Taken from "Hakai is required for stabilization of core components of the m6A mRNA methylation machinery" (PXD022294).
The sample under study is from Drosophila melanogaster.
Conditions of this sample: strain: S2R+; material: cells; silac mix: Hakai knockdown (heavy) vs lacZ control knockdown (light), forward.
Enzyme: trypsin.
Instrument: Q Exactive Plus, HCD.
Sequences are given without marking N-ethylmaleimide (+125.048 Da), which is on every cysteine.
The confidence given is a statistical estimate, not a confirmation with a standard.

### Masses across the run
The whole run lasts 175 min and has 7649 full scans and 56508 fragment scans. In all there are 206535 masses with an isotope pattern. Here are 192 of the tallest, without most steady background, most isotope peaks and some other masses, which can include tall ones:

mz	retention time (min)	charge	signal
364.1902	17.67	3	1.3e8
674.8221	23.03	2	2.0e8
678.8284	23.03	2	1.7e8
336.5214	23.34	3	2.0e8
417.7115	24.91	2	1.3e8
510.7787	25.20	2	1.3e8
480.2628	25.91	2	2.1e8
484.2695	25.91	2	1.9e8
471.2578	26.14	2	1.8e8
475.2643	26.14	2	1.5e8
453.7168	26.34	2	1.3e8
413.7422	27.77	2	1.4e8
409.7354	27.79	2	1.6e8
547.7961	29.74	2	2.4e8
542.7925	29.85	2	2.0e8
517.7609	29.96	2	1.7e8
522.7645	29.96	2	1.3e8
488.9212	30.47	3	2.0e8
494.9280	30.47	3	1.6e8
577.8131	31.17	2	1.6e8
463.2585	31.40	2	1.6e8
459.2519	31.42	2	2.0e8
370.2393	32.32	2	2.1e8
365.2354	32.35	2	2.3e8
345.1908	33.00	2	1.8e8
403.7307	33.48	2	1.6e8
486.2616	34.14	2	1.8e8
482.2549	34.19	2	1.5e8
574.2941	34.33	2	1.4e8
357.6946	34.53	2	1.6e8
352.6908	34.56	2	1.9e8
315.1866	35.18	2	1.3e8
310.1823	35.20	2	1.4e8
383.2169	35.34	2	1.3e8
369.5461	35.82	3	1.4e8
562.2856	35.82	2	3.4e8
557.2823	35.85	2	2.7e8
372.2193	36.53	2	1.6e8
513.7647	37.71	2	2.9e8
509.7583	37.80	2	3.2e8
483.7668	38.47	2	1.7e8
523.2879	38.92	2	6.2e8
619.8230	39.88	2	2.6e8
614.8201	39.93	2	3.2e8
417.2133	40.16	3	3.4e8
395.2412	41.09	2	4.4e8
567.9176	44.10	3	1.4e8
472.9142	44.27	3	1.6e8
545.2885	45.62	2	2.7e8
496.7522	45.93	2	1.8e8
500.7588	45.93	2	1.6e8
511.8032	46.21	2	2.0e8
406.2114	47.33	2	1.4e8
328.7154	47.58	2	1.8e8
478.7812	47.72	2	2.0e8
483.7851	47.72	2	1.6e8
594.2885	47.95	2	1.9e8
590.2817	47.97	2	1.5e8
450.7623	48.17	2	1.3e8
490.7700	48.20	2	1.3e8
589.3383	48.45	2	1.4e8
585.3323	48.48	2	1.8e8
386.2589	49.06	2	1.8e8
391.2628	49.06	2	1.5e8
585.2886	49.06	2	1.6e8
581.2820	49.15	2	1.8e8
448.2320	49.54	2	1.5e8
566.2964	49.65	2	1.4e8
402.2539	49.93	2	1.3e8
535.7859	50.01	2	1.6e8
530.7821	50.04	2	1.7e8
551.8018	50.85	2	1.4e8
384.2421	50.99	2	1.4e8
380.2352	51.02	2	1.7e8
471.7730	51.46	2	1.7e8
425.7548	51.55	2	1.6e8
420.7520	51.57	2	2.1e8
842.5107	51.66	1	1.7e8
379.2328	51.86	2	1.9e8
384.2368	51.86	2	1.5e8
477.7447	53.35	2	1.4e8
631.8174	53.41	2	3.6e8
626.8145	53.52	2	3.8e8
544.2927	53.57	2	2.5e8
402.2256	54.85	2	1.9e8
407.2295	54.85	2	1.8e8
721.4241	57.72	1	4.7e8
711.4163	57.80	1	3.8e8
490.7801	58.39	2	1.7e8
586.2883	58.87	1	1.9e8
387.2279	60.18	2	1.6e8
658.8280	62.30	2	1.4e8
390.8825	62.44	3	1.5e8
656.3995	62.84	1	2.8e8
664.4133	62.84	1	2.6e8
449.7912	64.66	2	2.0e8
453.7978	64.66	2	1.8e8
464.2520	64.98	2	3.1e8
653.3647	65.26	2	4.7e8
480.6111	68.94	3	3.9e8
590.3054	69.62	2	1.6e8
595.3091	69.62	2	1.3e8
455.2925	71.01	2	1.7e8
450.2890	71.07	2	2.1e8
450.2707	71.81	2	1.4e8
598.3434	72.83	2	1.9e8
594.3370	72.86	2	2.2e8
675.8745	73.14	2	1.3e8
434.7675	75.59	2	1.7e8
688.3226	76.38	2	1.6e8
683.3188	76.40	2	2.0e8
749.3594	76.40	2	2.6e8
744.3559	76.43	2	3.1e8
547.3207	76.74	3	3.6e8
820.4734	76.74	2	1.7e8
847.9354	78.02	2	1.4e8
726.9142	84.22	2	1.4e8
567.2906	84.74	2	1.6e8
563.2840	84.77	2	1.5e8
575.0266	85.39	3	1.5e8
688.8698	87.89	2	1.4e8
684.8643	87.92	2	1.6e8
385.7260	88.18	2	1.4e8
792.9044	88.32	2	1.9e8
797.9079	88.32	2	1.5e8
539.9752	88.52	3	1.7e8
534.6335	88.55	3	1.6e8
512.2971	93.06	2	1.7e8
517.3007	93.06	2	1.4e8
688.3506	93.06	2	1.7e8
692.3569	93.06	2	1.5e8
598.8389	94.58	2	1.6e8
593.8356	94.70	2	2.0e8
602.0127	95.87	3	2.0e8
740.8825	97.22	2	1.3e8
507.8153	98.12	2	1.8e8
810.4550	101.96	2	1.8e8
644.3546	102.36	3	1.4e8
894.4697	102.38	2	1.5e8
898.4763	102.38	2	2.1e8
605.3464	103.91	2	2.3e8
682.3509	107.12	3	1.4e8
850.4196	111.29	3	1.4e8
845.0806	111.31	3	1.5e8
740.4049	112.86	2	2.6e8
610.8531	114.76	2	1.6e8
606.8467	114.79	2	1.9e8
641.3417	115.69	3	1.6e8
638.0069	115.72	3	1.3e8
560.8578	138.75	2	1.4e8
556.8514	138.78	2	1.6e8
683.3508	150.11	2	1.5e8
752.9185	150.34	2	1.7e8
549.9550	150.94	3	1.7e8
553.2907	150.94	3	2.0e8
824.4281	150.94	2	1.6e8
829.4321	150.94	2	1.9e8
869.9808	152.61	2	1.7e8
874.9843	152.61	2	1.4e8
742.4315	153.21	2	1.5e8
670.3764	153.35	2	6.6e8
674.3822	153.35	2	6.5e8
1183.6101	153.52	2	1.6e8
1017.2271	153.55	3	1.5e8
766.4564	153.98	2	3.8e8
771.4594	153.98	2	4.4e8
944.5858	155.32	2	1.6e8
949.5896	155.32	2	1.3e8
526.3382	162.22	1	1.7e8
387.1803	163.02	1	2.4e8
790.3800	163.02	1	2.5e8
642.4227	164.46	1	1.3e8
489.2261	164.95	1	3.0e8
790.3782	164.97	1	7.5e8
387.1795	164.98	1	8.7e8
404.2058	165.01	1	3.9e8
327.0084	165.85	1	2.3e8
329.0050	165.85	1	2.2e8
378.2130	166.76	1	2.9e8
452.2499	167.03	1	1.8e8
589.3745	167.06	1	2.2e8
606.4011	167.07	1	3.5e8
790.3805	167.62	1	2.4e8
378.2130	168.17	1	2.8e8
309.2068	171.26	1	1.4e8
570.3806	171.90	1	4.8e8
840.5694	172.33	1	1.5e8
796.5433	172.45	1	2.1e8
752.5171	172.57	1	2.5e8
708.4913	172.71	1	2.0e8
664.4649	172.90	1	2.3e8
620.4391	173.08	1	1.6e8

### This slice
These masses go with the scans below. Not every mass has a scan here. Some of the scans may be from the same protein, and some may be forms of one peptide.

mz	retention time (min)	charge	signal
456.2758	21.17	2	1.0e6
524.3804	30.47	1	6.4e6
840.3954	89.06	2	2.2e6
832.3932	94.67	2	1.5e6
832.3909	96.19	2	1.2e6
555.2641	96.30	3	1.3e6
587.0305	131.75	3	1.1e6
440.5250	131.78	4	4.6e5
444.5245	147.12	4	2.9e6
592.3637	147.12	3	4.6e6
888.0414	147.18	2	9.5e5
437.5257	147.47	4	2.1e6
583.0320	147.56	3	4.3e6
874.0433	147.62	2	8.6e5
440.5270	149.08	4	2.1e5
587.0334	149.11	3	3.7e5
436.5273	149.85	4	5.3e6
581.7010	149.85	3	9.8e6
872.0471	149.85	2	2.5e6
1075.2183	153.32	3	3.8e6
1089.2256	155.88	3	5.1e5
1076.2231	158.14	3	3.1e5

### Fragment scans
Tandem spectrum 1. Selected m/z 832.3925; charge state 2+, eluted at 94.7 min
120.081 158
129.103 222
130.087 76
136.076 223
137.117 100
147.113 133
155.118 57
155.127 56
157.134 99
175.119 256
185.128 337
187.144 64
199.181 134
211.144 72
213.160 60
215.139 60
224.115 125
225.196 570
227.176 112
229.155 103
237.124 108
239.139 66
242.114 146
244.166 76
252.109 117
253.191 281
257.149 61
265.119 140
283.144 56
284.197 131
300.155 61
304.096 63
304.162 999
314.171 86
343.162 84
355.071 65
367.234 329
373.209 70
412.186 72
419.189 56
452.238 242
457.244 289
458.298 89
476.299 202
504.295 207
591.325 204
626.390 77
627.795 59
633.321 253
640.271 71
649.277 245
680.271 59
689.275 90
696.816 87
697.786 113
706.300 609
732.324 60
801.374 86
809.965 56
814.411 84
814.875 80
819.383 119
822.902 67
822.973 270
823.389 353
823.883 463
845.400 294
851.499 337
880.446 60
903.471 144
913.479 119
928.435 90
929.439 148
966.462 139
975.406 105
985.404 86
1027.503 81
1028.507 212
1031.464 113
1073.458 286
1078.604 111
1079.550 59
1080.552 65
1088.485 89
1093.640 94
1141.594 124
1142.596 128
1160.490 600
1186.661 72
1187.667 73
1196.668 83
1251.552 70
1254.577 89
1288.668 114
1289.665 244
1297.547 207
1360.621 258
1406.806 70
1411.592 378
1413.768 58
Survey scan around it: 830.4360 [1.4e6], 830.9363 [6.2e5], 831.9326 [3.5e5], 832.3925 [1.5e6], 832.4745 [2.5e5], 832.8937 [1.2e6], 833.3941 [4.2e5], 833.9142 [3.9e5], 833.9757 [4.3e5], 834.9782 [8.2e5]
Leading candidate: (+26.02)-IINHSCPDTIDER
How sure: 80%
Competing matches: another sequence or form (confidence 20%)
Protein: Fimbrin (Fim, O61604), if the peptide is right
Peak identities: {"175.119": "y_1", "187.144": "int. TI-CO", "215.139": "int. TI", "224.115": "int. NH-CO", "225.196": "a_2", "252.109": "int. NH", "253.191": "b_2", "304.162": "y_2", "367.234": "b_3", "419.189": "y_3", "476.299": "a_4", "504.295": "b_4", "591.325": "b_5", "633.321": "y_5", "640.271": "y_10-H2O++", "649.277": "y_10++", "697.786": "y_11-NH3++", "706.300": "y_11++", "801.374": "b_6-H2O", "819.383": "b_6", "823.389": "precursor-H2O++", "823.883": "precursor-NH3++", "845.400": "y_7", "1031.464": "b_8", "1073.458": "y_8", "1160.490": "y_9", "1297.547": "y_10", "1360.621": "b_11", "1411.592": "y_11"}

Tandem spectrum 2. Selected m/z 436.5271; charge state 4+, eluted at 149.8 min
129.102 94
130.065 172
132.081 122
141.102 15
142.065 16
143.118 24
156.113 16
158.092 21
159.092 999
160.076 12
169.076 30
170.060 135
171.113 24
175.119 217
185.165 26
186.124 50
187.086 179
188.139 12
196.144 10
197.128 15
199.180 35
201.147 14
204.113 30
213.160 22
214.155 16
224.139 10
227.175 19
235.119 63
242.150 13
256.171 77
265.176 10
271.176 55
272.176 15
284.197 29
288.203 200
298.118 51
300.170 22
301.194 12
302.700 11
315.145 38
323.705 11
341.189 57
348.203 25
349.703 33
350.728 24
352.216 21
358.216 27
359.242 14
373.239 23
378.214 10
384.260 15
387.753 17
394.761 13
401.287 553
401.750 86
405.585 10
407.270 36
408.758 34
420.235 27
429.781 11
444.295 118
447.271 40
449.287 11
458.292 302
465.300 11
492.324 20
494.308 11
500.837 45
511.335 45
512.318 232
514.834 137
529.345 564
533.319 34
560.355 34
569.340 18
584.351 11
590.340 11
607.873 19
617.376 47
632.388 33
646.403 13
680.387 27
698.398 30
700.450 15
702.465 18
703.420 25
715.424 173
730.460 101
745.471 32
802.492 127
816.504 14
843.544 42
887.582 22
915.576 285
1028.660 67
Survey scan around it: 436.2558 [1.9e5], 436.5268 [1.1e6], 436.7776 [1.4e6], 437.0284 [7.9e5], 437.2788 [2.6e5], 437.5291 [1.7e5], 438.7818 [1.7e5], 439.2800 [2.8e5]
Leading candidate: GKPHLVLGLLWQIIR
How sure: 99%
Competing matches: -
Protein: Fimbrin (Fim, O61604)
Peak identities: {"143.118": "int. LG-CO", "158.092": "y_1-NH3", "159.092": "immonium W", "171.113": "int. LG", "175.119": "y_1", "185.165": "int. LV-CO", "186.124": "b_2", "199.180": "int. LL-CO", "201.147": "y_3++", "213.160": "int. LV", "214.155": "int. QI-CO", "227.175": "int. LL", "235.119": "int. PH", "242.150": "int. QI", "265.176": "y_4++", "271.176": "y_2-NH3", "272.176": "int. LW-CO", "284.197": "int. LGL", "288.203": "y_2", "300.170": "int. LW", "315.145": "int. WQ", "348.203": "int. PHL", "349.703": "y_5-NH3++", "358.216": "y_5++", "373.239": "b_7++", "384.260": "y_3-NH3", "401.287": "y_3", "401.750": "b_8++", "405.585": "b_11+++", "420.235": "b_4", "447.271": "int. PHLV", "449.287": "b_9-H2O++", "458.292": "b_9++", "511.335": "y_4-H2O", "512.318": "y_4-NH3", "514.834": "b_10++", "529.345": "y_4", "533.319": "b_5", "560.355": "int. PHLVL", "607.873": "b_11++", "617.376": "int. PHLVLG", "632.388": "b_6", "698.398": "y_5-NH3", "715.424": "y_5", "745.471": "b_7", "802.492": "b_8", "887.582": "a_9", "915.576": "b_9", "1028.660": "b_10"}

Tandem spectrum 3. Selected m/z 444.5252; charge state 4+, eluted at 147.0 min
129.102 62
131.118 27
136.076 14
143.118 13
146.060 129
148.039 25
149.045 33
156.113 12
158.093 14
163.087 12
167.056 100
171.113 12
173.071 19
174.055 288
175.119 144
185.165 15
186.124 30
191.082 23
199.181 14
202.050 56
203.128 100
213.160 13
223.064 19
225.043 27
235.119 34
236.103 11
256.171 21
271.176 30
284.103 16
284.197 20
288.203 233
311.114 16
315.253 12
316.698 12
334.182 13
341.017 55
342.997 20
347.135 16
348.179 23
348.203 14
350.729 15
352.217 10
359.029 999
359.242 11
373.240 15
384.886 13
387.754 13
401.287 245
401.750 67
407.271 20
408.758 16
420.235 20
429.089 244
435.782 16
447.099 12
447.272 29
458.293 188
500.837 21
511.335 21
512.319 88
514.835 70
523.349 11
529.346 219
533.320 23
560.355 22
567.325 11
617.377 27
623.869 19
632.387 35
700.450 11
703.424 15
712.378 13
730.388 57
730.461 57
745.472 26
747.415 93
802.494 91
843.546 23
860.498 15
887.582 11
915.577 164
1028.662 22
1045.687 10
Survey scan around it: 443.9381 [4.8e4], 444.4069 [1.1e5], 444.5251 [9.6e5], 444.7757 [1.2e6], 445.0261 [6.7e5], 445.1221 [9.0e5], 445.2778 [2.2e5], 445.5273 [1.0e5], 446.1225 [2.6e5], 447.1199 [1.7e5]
Relative to scan 2, the neutral mass is about 31.99 Da heavier. Shared peaks include that scan's b_9, b_9++, b_10, b_10++, y_1, y_2, y_3 and y_4. Shifted by that mass, divided by the ion's charge: that scan's b_11++ to 623.869, y_5 to 747.415.
Leading candidate: GKPHLVLGLLW(+31.99)QIIR
How sure: 90%
Competing matches: -
Protein: Fimbrin (Fim, O61604)
Peak identities: {"158.093": "y_1-NH3", "175.119": "y_1", "186.124": "b_2", "271.176": "y_2-NH3", "284.197": "int. LGL", "288.203": "y_2", "316.698": "b_6++", "348.203": "int. PHL", "373.240": "b_7++", "401.287": "y_3", "401.750": "b_8++", "420.235": "b_4", "447.272": "int. PHLV", "458.293": "b_9++", "511.335": "y_4-H2O", "512.319": "y_4-NH3", "514.835": "b_10++", "529.346": "y_4", "533.320": "b_5", "560.355": "int. PHLVL", "617.377": "int. PHLVLG", "623.869": "b_11++", "632.387": "b_6", "730.388": "y_5-NH3", "745.472": "b_7", "747.415": "y_5", "802.494": "b_8", "860.498": "y_6", "887.582": "a_9", "915.577": "b_9", "1028.662": "b_10"}

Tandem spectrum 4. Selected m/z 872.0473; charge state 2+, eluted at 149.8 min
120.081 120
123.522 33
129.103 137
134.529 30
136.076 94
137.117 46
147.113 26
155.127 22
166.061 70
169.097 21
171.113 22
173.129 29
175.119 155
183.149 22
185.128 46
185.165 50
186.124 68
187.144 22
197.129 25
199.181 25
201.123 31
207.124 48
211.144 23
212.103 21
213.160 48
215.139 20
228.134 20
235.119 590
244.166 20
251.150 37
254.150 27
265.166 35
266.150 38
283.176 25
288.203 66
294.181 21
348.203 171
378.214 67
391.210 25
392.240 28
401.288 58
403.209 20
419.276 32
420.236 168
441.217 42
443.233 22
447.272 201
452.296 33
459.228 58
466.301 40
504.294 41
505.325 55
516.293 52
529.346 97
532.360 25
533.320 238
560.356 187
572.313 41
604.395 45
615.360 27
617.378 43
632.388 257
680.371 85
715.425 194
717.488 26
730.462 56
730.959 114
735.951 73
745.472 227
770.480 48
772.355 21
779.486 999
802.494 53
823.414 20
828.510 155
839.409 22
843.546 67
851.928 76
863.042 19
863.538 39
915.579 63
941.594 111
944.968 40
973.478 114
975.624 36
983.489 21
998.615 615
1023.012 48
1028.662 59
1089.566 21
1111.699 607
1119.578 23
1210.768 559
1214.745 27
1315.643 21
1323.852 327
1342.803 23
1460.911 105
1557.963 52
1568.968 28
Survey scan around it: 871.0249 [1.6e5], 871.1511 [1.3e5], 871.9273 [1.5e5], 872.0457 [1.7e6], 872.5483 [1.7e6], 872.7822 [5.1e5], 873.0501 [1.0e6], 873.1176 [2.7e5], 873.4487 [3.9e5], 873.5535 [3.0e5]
The same neutral mass as scan 2, in a different charge state and at about the same time. Shared peaks include that scan's b_8, b_9, b_10, y_1, y_2, y_3, y_4 and y_5.
Leading candidate: GKPHLVLGLLWQIIR
How sure: 99%
Competing matches: -
Protein: Fimbrin (Fim, O61604)
Peak identities: {"169.097": "b_2-NH3", "171.113": "int. LG", "175.119": "y_1", "185.165": "int. LV-CO", "186.124": "b_2", "207.124": "int. PH-CO", "213.160": "int. LV", "235.119": "int. PH", "251.150": "int. HL", "265.166": "b_3-H2O", "266.150": "b_3-NH3", "283.176": "b_3", "288.203": "y_2", "348.203": "int. PHL", "392.240": "a_4", "401.288": "y_3", "403.209": "b_4-NH3", "420.236": "b_4", "447.272": "int. PHLV", "505.325": "a_5", "516.293": "b_5-NH3", "529.346": "y_4", "533.320": "b_5", "560.356": "int. PHLVL", "604.395": "a_6", "615.360": "b_6-NH3", "617.378": "int. PHLVLG", "632.388": "b_6", "715.425": "y_5", "730.959": "y_12++", "745.472": "b_7", "779.486": "y_13++", "802.494": "b_8", "828.510": "y_6", "863.042": "precursor-H2O++", "863.538": "precursor-NH3++", "915.579": "b_9", "941.594": "y_7", "998.615": "y_8", "1028.662": "b_10", "1111.699": "y_9", "1210.768": "y_10", "1214.745": "b_11", "1323.852": "y_11", "1342.803": "b_12", "1460.911": "y_12", "1557.963": "y_13", "1568.968": "b_14"}

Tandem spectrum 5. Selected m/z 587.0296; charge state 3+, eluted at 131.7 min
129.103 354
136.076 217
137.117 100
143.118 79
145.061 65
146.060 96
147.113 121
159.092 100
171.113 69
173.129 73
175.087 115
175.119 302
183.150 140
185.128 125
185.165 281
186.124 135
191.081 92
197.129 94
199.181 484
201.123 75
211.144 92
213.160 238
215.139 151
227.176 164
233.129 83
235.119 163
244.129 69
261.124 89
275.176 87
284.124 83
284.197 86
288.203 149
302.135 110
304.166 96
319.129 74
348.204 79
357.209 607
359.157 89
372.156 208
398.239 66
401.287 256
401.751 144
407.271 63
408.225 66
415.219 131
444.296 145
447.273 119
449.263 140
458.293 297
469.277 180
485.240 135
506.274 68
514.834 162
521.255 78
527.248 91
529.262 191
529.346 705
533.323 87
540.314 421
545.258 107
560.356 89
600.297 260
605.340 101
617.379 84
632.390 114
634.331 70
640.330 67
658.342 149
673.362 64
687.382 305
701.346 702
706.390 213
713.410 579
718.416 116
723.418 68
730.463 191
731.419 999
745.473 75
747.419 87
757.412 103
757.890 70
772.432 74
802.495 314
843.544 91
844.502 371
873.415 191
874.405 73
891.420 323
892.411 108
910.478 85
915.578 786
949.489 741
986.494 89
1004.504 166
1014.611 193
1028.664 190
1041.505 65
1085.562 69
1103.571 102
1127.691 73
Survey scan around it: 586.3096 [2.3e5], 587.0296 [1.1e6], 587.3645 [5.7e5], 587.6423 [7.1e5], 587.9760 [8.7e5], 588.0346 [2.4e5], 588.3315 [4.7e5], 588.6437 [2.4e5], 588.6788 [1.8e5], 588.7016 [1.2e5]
Against scan 4, this peptide measures about 15.99 Da heavier. Recurring here: that scan's b_7, b_8, b_9, b_10, y_1, y_2, y_3 and y_4. Moved by the same mass: scan 4's y_5 to 731.419, y_6 to 844.502, y_8 to 1014.611, y_9 to 1127.691.
Leading candidate: GKPHLVLGLLW(+15.99)QIIR
How sure: 90%
Competing matches: -
Protein: Fimbrin (Fim, O61604)
Peak identities: {"159.092": "immonium W", "175.119": "y_1", "186.124": "b_2", "284.197": "int. LGL", "288.203": "y_2", "348.204": "int. PHL", "401.287": "y_3", "401.751": "b_8++", "447.273": "int. PHLV", "458.293": "b_9++", "514.834": "b_10++", "529.346": "y_4", "533.323": "b_5", "560.356": "int. PHLVL", "617.379": "int. PHLVLG", "632.390": "b_6", "731.419": "y_5", "745.473": "b_7", "802.495": "b_8", "844.502": "y_6", "915.578": "b_9", "1014.611": "y_8", "1028.664": "b_10", "1127.691": "y_9"}

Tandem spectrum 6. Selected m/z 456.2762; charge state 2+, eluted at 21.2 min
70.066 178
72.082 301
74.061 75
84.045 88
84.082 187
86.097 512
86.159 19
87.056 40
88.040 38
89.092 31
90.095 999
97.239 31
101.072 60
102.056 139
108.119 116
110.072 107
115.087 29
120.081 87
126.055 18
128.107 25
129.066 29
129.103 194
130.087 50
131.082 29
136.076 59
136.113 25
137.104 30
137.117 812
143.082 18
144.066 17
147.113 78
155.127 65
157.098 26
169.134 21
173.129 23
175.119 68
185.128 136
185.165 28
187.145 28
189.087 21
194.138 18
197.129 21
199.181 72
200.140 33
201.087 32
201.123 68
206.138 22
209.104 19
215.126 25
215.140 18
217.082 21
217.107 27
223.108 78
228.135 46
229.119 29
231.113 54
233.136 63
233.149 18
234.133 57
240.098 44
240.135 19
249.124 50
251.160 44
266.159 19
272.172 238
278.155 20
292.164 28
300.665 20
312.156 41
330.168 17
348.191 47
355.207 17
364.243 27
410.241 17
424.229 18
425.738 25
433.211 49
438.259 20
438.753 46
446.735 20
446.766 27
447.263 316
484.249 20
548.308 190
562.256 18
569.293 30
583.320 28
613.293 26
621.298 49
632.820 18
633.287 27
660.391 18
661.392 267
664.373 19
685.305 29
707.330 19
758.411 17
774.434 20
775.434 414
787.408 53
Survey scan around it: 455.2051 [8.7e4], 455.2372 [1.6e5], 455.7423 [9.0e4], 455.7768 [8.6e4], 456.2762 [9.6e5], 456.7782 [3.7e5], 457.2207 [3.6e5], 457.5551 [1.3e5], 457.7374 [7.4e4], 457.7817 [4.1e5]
Leading candidate: K(+8.01)NLTVYR(+10.01)
How sure: 99%
Competing matches: -
Protein: Fimbrin (Fim, O61604)
Peak identities: {"72.082": "immonium V", "74.061": "immonium T", "86.097": "immonium L/I", "87.056": "immonium N", "136.076": "immonium Y", "185.128": "y_1", "233.149": "b_4++", "234.133": "b_2-NH3", "251.160": "b_2", "348.191": "y_2", "355.207": "b_6-H2O++", "364.243": "b_3", "447.263": "y_3", "548.308": "y_4", "661.392": "y_5", "758.411": "y_6-NH3", "775.434": "y_6"}

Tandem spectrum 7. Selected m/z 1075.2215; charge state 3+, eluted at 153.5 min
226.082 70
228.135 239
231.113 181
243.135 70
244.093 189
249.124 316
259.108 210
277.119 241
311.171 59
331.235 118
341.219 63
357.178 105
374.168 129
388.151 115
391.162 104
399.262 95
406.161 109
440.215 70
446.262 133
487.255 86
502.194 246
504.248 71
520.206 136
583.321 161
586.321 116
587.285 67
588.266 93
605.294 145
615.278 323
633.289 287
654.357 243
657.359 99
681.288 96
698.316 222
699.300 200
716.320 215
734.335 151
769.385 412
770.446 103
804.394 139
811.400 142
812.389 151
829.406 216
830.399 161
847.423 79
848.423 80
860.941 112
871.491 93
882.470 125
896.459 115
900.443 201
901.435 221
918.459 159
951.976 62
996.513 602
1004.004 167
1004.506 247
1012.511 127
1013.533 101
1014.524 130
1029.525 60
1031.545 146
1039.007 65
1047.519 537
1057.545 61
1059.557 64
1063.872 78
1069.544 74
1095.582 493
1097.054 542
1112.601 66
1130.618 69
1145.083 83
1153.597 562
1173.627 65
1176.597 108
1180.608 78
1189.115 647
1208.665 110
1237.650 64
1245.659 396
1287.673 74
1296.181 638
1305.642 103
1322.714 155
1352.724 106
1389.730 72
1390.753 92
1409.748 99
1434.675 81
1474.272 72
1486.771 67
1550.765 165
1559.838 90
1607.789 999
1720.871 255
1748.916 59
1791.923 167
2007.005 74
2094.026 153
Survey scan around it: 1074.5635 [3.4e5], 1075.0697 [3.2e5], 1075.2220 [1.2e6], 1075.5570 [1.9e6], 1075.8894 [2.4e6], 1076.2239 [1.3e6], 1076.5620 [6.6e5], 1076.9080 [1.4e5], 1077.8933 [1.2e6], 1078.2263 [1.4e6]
Leading candidate: EFENLTLALVSSQAIGCNIVNIDAHDLAK
How sure: 99%
Competing matches: -
Protein: Fimbrin (Fim, O61604)
Peak identities: {"226.082": "int. EN-H2O", "228.135": "int. NL", "244.093": "int. EN", "249.124": "a_2", "259.108": "b_2-H2O", "277.119": "b_2", "331.235": "y_3", "357.178": "int. ENL", "374.168": "int. SSQA", "388.151": "b_3-H2O", "391.162": "int. FEN", "399.262": "int. LTLA", "406.161": "b_3", "446.262": "y_4", "502.194": "b_4-H2O", "504.248": "int. FENL", "520.206": "b_4", "583.321": "y_5", "605.294": "a_5", "615.278": "b_5-H2O", "633.289": "b_5", "654.357": "y_6", "716.320": "b_6-H2O", "734.335": "b_6", "769.385": "y_7", "804.394": "y_14++", "829.406": "b_7-H2O", "830.399": "b_7-NH3", "847.423": "b_7", "848.423": "b_7 iso1", "860.941": "y_15++", "882.470": "y_8", "896.459": "y_16++", "900.443": "b_8-H2O", "901.435": "b_8-NH3", "918.459": "b_8", "951.976": "y_17-NH3++", "996.513": "y_9", "1004.004": "y_18++", "1004.506": "y_18++ iso1", "1013.533": "b_9-H2O", "1014.524": "b_9-NH3", "1031.545": "b_9", "1039.007": "y_19-NH3++", "1047.519": "y_19++", "1069.544": "precursor-NH3+++", "1095.582": "y_10", "1097.054": "y_20++", "1112.601": "b_10-H2O", "1130.618": "b_10", "1145.083": "y_21-NH3++", "1153.597": "y_21++", "1180.608": "y_22-NH3++", "1189.115": "y_22++", "1208.665": "y_11", "1245.659": "y_23++", "1287.673": "y_24-NH3++", "1296.181": "y_24++", "1322.714": "y_12", "1352.724": "y_25++", "1409.748": "y_26++", "1474.272": "y_27++", "1550.765": "y_13", "1607.789": "y_14", "1720.871": "y_15", "1791.923": "y_16", "2007.005": "y_18", "2094.026": "y_19"}

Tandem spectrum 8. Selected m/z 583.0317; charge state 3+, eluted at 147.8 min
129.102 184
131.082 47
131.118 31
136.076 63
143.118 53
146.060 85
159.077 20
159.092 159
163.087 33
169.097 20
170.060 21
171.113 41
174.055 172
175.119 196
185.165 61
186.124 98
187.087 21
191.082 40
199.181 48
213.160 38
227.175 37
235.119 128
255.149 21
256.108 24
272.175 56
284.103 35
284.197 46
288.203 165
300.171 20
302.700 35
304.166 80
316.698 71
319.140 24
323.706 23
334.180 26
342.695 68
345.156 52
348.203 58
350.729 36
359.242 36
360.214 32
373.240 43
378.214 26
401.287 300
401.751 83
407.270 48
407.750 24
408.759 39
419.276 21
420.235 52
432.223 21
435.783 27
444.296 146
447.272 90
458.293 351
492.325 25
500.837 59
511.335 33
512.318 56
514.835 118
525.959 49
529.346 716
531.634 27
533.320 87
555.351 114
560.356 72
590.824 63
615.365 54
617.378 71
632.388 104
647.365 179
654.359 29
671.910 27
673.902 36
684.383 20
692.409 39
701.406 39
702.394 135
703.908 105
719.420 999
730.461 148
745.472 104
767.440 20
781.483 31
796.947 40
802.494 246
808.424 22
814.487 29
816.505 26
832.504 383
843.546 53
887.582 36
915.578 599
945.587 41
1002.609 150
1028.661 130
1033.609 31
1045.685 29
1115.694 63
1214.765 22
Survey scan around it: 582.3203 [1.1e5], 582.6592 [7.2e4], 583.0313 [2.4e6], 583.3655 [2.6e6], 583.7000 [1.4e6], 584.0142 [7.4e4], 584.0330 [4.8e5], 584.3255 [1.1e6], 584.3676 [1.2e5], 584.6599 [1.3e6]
Relative to scan 4, the neutral mass is about 3.99 Da heavier. Recurring here: scan 4's b_7, b_8, b_9, b_10, y_1, y_2, y_3 and y_4. Shifted by that mass: scan 4's y_5 to 719.420, y_6 to 832.504, y_7 to 945.587, y_8 to 1002.609, y_9 to 1115.694.
Leading candidate: GKPHLVLGLLW(+3.99)QIIR
How sure: 90%
Competing matches: -
Protein: Fimbrin (Fim, O61604)
Peak identities: {"143.118": "int. LG-CO", "159.092": "immonium W", "169.097": "b_2-NH3", "171.113": "int. LG", "175.119": "y_1", "185.165": "int. LV-CO", "186.124": "b_2", "199.181": "int. LL-CO", "213.160": "int. LV", "227.175": "int. LL", "235.119": "int. PH", "284.197": "int. LGL", "288.203": "y_2", "304.166": "int. LW(+3.99)", "316.698": "b_6++", "319.140": "int. W(+3.99)Q", "348.203": "int. PHL", "360.214": "y_5++", "373.240": "b_7++", "401.287": "y_3", "401.751": "b_8++", "420.235": "b_4", "432.223": "int. LW(+3.99)Q", "447.272": "int. PHLV", "458.293": "b_9++", "511.335": "y_4-H2O", "512.318": "y_4-NH3", "514.835": "b_10++", "529.346": "y_4", "533.320": "b_5", "560.356": "int. PHLVL", "615.365": "b_6-NH3", "617.378": "int. PHLVLG", "632.388": "b_6", "673.902": "b_12++", "702.394": "y_5-NH3", "719.420": "y_5", "745.472": "b_7", "781.483": "y_13++", "802.494": "b_8", "832.504": "y_6", "887.582": "a_9", "915.578": "b_9", "945.587": "y_7", "1002.609": "y_8", "1028.661": "b_10", "1115.694": "y_9", "1214.765": "y_10"}

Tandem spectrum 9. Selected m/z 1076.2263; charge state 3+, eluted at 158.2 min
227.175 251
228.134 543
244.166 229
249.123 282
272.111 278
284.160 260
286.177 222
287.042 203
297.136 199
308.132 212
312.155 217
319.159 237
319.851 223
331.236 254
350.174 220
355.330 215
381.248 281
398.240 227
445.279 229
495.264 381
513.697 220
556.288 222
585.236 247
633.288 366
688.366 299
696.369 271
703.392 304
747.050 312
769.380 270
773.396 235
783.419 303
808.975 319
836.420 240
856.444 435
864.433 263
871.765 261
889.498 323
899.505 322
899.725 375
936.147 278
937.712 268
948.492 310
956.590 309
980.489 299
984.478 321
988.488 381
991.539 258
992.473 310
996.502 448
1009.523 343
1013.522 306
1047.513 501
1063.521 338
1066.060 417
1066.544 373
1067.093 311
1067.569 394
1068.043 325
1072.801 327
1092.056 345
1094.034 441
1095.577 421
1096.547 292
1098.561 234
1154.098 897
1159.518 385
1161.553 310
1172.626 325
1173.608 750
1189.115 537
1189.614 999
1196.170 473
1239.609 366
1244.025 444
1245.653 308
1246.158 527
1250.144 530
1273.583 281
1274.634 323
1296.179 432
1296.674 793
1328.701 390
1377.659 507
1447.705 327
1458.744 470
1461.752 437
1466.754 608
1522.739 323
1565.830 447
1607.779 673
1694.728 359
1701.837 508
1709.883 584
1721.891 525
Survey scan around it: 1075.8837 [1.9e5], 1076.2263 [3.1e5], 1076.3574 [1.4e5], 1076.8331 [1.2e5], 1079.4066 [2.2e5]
Leading candidate: EFENLTLALVSSQAIGCNIVNIDAHDLAK picked at isotope +3
How sure: 90%
Competing matches: -
Protein: Fimbrin (Fim, O61604)
Peak identities: {"249.123": "a_2", "331.236": "y_3", "633.288": "b_5", "769.380": "y_7", "996.502": "y_9", "1013.522": "b_9-H2O", "1047.513": "y_19++", "1095.577": "y_10", "1189.115": "y_22++", "1189.614": "y_22++ iso1", "1245.653": "y_23++", "1246.158": "y_23++ iso1", "1296.179": "y_24++", "1296.674": "y_24++ iso1", "1607.779": "y_14"}

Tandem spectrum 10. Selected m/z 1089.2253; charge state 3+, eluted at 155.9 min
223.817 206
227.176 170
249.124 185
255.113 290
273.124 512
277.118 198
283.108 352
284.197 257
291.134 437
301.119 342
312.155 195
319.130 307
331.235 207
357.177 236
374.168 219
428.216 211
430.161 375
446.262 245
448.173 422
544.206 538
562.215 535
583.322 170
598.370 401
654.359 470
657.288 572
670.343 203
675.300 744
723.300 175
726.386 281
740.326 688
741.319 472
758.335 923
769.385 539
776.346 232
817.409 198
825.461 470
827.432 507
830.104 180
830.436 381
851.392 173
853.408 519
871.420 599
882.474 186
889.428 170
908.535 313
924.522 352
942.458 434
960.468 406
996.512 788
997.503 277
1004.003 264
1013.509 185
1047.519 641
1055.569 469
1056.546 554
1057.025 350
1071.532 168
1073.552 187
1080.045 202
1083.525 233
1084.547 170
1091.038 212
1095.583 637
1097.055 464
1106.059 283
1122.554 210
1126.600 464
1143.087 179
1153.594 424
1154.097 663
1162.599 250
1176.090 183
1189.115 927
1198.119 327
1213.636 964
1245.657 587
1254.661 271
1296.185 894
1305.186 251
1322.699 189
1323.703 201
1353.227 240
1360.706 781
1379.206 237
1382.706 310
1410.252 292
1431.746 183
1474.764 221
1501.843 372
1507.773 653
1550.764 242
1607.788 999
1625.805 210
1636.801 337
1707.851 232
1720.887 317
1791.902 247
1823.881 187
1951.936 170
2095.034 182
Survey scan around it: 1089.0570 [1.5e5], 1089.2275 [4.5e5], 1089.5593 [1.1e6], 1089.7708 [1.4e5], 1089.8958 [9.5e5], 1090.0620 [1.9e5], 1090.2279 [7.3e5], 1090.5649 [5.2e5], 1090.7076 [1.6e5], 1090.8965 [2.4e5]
Against scan 7, this peptide measures about 42.01 Da heavier. Recurring here: scan 7's y_16, y_18++, y_19++, y_20++, y_21++, y_22++, y_23++ and y_24++. Moved by the same mass: that scan's b_2 to 319.130, b_3 to 448.173, b_4 to 562.215, b_5 to 675.300, b_6 to 776.346.
Leading candidate: (+42.01)-EFENLTLALVSSQAIGCNIVNIDAHDLAK
How sure: 80%
Competing matches: another sequence or form (confidence 20%)
Protein: Fimbrin (Fim, O61604), if the peptide is right
Peak identities: {"249.124": "int. FE-CO", "277.118": "int. FE", "284.197": "int. ALV", "291.134": "a_2", "301.119": "b_2-H2O", "319.130": "b_2", "331.235": "y_3", "357.177": "int. ENL", "374.168": "int. SSQA", "430.161": "b_3-H2O", "446.262": "y_4", "448.173": "b_3", "544.206": "b_4-H2O", "562.215": "b_4", "583.322": "y_5", "654.359": "y_6", "657.288": "b_5-H2O", "675.300": "b_5", "758.335": "b_6-H2O", "769.385": "y_7", "776.346": "b_6", "871.420": "b_7-H2O", "882.474": "y_8", "889.428": "b_7", "942.458": "b_8-H2O", "960.468": "b_8", "996.512": "y_9", "1004.003": "y_18++", "1047.519": "y_19++", "1073.552": "b_9", "1095.583": "y_10", "1097.055": "y_20++", "1153.594": "y_21++", "1154.097": "y_21++ iso1", "1189.115": "y_22++", "1245.657": "y_23++", "1296.185": "y_24++", "1322.699": "y_12", "1323.703": "y_12 iso1", "1550.764": "y_13", "1607.788": "y_14", "1720.887": "y_15", "1791.902": "y_16"}

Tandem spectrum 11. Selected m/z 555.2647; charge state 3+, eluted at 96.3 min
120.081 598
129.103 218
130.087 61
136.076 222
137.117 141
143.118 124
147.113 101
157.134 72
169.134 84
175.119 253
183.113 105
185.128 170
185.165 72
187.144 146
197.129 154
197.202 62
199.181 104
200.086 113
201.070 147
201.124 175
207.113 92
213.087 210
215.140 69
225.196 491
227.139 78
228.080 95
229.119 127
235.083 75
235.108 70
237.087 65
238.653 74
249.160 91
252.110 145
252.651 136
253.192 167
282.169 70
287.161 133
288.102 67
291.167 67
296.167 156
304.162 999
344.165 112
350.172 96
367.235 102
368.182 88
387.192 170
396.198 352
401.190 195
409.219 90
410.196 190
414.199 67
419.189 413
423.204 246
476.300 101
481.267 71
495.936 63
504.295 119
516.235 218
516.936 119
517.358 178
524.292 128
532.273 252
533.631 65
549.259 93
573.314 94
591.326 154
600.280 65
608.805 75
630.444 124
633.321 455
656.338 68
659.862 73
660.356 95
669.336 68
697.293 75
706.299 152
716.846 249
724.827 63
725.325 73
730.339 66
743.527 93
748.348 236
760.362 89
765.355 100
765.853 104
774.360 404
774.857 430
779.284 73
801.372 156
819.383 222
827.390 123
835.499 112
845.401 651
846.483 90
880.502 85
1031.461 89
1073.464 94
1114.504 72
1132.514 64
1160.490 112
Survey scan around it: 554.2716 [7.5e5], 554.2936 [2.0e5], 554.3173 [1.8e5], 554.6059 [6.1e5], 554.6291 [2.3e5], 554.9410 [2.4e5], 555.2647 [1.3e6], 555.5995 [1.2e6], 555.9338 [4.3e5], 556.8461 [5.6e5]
Leading candidate: (+26.02)-IINHSCPDTIDER
How sure: 70%
Competing matches: another sequence or form (confidence 30%)
Protein: Fimbrin (Fim, O61604), if the peptide is right
Peak identities: {"175.119": "y_1", "187.144": "int. TI-CO", "197.129": "int. TI-H2O", "201.124": "int. ID-CO", "213.087": "int. PD", "215.140": "int. TI", "225.196": "a_2", "229.119": "int. ID", "252.110": "int. NH", "252.651": "b_4++", "253.192": "b_2", "287.161": "b_5-H2O++", "296.167": "b_5++", "304.162": "y_2", "367.235": "b_3", "401.190": "b_6-H2O++", "410.196": "b_6++", "414.199": "y_7-H2O++", "419.189": "y_3", "423.204": "y_7++", "476.300": "a_4", "504.295": "b_4", "516.235": "b_8++", "532.273": "y_4", "549.259": "precursor-H2O+++", "573.314": "b_5-H2O", "591.326": "b_5", "633.321": "y_5", "697.293": "y_11-H2O++", "706.299": "y_11++", "730.339": "y_6-H2O", "748.348": "y_6", "801.372": "b_6-H2O", "819.383": "b_6", "827.390": "y_7-H2O", "845.401": "y_7", "1031.461": "b_8", "1073.464": "y_8", "1114.504": "b_9-H2O", "1132.514": "b_9", "1160.490": "y_9"}

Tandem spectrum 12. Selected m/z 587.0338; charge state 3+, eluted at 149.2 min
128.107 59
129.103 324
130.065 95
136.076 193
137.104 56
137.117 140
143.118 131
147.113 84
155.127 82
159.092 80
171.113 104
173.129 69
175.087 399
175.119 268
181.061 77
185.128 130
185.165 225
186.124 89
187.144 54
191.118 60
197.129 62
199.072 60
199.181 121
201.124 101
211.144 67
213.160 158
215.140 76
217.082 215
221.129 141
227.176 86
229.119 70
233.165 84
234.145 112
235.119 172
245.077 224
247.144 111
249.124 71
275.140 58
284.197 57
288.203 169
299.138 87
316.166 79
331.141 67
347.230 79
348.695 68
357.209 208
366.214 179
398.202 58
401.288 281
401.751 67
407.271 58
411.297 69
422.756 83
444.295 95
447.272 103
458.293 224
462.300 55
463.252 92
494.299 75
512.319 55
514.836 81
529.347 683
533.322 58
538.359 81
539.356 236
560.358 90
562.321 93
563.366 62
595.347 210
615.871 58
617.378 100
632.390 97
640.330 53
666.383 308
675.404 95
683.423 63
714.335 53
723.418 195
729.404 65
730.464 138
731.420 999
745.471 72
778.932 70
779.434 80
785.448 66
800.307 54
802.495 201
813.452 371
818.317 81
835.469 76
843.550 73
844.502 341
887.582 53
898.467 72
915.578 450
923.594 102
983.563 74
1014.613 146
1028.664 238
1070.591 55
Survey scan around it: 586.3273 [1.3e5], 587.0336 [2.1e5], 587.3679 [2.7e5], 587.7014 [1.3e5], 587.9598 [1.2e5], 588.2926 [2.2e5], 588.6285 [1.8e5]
The same precursor as scan 5, but 18 min later. Shared peaks include scan 5's b_10++, y_1, y_2, y_3, y_4, y_5, y_6 and y_8.
Leading candidate: GKPHLVLGLLW(+15.99)QIIR
How sure: 90%
Competing matches: -
Protein: Fimbrin (Fim, O61604)
Peak identities: {"159.092": "immonium W", "175.119": "y_1", "186.124": "b_2", "284.197": "int. LGL", "288.203": "y_2", "366.214": "y_5++", "401.288": "y_3", "401.751": "b_8++", "422.756": "y_6++", "447.272": "int. PHLV", "458.293": "b_9++", "512.319": "y_4-NH3", "514.836": "b_10++", "529.347": "y_4", "533.322": "b_5", "560.358": "int. PHLVL", "615.871": "b_11++", "617.378": "int. PHLVLG", "632.390": "b_6", "731.420": "y_5", "745.471": "b_7", "802.495": "b_8", "844.502": "y_6", "887.582": "a_9", "915.578": "b_9", "1014.613": "y_8", "1028.664": "b_10"}

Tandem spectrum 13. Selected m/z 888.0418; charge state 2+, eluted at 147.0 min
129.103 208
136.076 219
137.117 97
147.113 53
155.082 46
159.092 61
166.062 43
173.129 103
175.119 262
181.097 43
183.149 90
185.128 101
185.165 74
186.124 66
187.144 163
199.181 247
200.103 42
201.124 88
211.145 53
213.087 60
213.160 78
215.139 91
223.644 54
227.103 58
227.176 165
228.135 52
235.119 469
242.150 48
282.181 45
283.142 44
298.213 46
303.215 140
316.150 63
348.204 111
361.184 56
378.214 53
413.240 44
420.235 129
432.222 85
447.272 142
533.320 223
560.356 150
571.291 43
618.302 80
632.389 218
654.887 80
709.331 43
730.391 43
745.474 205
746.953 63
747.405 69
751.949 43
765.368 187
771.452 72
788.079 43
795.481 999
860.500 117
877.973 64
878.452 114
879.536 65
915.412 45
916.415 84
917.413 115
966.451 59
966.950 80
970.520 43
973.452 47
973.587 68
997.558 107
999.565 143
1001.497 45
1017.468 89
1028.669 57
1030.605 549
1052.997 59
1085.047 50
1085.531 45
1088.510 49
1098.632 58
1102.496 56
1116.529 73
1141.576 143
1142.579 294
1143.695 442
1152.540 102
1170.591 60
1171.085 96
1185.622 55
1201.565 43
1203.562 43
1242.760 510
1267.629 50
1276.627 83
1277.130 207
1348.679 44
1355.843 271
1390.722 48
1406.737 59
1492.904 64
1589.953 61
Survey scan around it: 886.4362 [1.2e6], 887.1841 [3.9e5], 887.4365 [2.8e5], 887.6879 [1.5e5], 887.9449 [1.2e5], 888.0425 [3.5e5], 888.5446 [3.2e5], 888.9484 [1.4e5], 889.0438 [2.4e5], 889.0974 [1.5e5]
The same neutral mass as scan 3, at another charge and at about the same time. Recurring here: that scan's b_2, b_4, b_5, b_6, b_7, b_10, y_1 and y_6.
Leading candidate: GKPHLVLGLLW(+31.99)QIIR
How sure: 85%
Competing matches: another sequence or form (confidence 15%)
Protein: Fimbrin (Fim, O61604)
Peak identities: {"159.092": "immonium W", "175.119": "y_1", "186.124": "b_2", "348.204": "int. PHL", "420.235": "b_4", "447.272": "int. PHLV", "533.320": "b_5", "560.356": "int. PHLVL", "632.389": "b_6", "730.391": "y_5-NH3", "745.474": "b_7", "746.953": "y_12++", "795.481": "y_13++", "860.500": "y_6", "973.587": "y_7", "1028.669": "b_10", "1030.605": "y_8", "1143.695": "y_9", "1242.760": "y_10", "1355.843": "y_11", "1492.904": "y_12", "1589.953": "y_13"}

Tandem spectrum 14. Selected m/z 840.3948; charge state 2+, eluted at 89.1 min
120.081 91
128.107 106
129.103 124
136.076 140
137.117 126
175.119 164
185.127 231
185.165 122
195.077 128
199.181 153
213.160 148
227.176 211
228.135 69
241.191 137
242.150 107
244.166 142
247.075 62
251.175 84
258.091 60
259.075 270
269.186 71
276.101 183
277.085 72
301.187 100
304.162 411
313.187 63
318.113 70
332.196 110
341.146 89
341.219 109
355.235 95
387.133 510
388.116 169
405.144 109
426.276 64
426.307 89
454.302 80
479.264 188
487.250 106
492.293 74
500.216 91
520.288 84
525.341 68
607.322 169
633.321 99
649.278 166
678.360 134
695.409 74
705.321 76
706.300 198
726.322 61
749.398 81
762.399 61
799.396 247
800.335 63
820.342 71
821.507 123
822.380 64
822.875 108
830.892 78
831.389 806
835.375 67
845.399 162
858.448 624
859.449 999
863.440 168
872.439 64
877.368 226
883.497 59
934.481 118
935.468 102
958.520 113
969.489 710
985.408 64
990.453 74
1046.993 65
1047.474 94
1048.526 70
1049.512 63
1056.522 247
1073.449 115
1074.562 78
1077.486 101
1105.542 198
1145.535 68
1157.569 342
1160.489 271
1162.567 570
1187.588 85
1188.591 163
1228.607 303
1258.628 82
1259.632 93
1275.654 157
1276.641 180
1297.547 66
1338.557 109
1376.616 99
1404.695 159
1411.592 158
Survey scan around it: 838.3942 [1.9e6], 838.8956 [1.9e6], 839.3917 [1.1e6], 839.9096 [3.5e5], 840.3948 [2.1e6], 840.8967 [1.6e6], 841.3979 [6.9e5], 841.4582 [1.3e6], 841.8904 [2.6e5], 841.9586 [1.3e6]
Leading candidate: (+42.01)-IINHSCPDTIDER
How sure: 50%
Competing matches: another sequence or form (confidence 50%)
Protein: Fimbrin (Fim, O61604), if the peptide is right
Peak identities: {"128.107": "a_1", "175.119": "y_1", "241.191": "a_2", "251.175": "b_2-H2O", "269.186": "b_2", "304.162": "y_2", "355.235": "a_3", "492.293": "a_4", "520.288": "b_4", "607.322": "b_5", "633.321": "y_5", "649.278": "y_10++", "706.300": "y_11++", "831.389": "precursor-H2O++", "835.375": "b_6", "845.399": "y_7", "1073.449": "y_8", "1160.489": "y_9", "1297.547": "y_10", "1376.616": "b_11", "1411.592": "y_11"}

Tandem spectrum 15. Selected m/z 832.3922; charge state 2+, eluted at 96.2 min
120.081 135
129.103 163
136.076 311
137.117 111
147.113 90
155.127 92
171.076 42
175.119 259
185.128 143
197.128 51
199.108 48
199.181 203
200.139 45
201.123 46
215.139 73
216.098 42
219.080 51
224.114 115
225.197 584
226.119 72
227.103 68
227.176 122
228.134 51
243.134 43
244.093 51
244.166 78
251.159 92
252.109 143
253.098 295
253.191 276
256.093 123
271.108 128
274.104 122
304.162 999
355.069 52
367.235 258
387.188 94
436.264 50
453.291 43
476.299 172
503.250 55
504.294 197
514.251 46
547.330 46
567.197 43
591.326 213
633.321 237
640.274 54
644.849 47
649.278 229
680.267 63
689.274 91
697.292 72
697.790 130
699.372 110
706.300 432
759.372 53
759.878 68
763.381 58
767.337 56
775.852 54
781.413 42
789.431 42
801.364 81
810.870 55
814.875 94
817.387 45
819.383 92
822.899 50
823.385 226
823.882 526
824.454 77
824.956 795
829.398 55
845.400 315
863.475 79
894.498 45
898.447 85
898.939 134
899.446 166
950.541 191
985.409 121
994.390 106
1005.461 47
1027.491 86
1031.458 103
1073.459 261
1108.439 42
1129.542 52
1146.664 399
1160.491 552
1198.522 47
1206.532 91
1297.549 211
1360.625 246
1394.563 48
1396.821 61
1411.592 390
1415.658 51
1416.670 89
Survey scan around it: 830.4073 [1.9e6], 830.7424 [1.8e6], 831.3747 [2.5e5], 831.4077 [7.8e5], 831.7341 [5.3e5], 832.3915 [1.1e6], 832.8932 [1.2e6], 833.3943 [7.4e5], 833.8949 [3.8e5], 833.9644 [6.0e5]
Leading candidate: (+26.02)-IINHSCPDTIDER
How sure: 45%
Competing matches: another sequence or form (confidence 55%)
Protein: Fimbrin (Fim, O61604), if the peptide is right
Peak identities: {"175.119": "y_1", "197.128": "int. TI-H2O", "200.139": "int. IN-CO", "215.139": "int. TI", "224.114": "int. NH-CO", "225.197": "a_2", "228.134": "int. IN", "252.109": "int. NH", "253.191": "b_2", "304.162": "y_2", "367.235": "b_3", "476.299": "a_4", "504.294": "b_4", "567.197": "int. NHSC", "591.326": "b_5", "633.321": "y_5", "640.274": "y_10-H2O++", "649.278": "y_10++", "697.292": "y_11-H2O++", "697.790": "y_11-NH3++", "706.300": "y_11++", "819.383": "b_6", "823.385": "precursor-H2O++", "823.882": "precursor-NH3++", "845.400": "y_7", "1031.458": "b_8", "1073.459": "y_8", "1160.491": "y_9", "1297.549": "y_10", "1360.625": "b_11", "1394.563": "y_11-NH3", "1411.592": "y_11"}

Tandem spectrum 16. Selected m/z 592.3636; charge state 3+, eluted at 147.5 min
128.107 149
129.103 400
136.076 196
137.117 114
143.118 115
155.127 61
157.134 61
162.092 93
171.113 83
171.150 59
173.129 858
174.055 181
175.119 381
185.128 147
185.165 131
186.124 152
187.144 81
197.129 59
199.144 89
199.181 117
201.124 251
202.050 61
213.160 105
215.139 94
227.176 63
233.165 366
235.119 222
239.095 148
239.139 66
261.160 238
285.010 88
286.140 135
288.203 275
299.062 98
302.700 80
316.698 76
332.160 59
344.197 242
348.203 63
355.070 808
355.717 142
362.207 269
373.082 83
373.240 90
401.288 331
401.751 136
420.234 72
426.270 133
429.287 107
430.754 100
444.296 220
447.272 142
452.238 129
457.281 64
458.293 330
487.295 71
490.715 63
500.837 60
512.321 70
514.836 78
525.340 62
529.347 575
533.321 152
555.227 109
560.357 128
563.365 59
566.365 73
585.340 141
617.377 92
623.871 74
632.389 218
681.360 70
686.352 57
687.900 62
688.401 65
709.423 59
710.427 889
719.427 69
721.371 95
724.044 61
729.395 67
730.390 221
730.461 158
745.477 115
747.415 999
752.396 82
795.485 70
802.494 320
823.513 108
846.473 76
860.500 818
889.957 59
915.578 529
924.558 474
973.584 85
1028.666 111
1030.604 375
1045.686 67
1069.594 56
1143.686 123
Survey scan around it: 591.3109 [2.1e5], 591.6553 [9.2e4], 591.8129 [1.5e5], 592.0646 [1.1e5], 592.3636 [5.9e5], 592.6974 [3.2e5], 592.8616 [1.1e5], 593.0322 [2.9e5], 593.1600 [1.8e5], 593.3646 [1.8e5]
The same neutral mass as scan 13, in a different charge state and at about the same time. The peaks in common include that scan's b_7, b_10, y_1, y_6, y_7, y_8, y_9 and y_13++.
Leading candidate: GKPHLVLGLLW(+31.99)QIIR
How sure: 90%
Competing matches: -
Protein: Fimbrin (Fim, O61604)
Peak identities: {"175.119": "y_1", "186.124": "b_2", "288.203": "y_2", "316.698": "b_6++", "348.203": "int. PHL", "373.240": "b_7++", "401.288": "y_3", "401.751": "b_8++", "420.234": "b_4", "430.754": "y_6++", "447.272": "int. PHLV", "458.293": "b_9++", "487.295": "y_7++", "512.321": "y_4-NH3", "514.836": "b_10++", "529.347": "y_4", "533.321": "b_5", "560.357": "int. PHLVL", "617.377": "int. PHLVLG", "623.871": "b_11++", "632.389": "b_6", "687.900": "b_12++", "688.401": "b_12++ iso1", "730.390": "y_5-NH3", "745.477": "b_7", "747.415": "y_5", "795.485": "y_13++", "802.494": "b_8", "860.500": "y_6", "915.578": "b_9", "973.584": "y_7", "1028.666": "b_10", "1030.604": "y_8", "1143.686": "y_9"}

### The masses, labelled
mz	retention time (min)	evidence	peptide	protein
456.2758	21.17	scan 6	K(+8.01)NLTVYR(+10.01)	Fim
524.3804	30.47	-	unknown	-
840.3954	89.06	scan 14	(+42.01)-IINHSCPDTIDER (only a guess)	Fim, if the peptide is right
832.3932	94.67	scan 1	(+26.02)-IINHSCPDTIDER (uncertain)	Fim, if the peptide is right
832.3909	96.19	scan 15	(+26.02)-IINHSCPDTIDER (only a guess)	Fim, if the peptide is right
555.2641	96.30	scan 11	(+26.02)-IINHSCPDTIDER (uncertain)	Fim, if the peptide is right
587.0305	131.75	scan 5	GKPHLVLGLLW(+15.99)QIIR	Fim
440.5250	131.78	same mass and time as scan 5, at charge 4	GKPHLVLGLLW(+15.99)QIIR	Fim
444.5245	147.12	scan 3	GKPHLVLGLLW(+31.99)QIIR	Fim
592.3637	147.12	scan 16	GKPHLVLGLLW(+31.99)QIIR	Fim
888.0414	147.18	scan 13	GKPHLVLGLLW(+31.99)QIIR	Fim
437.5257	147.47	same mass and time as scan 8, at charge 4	GKPHLVLGLLW(+3.99)QIIR	Fim
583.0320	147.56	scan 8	GKPHLVLGLLW(+3.99)QIIR	Fim
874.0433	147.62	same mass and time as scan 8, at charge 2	GKPHLVLGLLW(+3.99)QIIR	Fim
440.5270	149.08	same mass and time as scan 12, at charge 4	GKPHLVLGLLW(+15.99)QIIR	Fim
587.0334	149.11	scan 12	GKPHLVLGLLW(+15.99)QIIR	Fim
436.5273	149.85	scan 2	GKPHLVLGLLWQIIR	Fim
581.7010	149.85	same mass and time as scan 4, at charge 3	GKPHLVLGLLWQIIR	Fim
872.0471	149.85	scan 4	GKPHLVLGLLWQIIR	Fim
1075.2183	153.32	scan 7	EFENLTLALVSSQAIGCNIVNIDAHDLAK	Fim
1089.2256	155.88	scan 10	(+42.01)-EFENLTLALVSSQAIGCNIVNIDAHDLAK (uncertain)	Fim, if the peptide is right
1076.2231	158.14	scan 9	EFENLTLALVSSQAIGCNIVNIDAHDLAK picked at isotope +3	Fim

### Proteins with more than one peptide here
- Scans 2, 3, 4, 5, 6, 7, 8, 9, 12, 13 and 16: 3 peptides of Fimbrin (Fim, O61604). These scans cover residues 188-238 of its 640 residues. Scans 1, 10, 11, 14 and 15 may belong here too.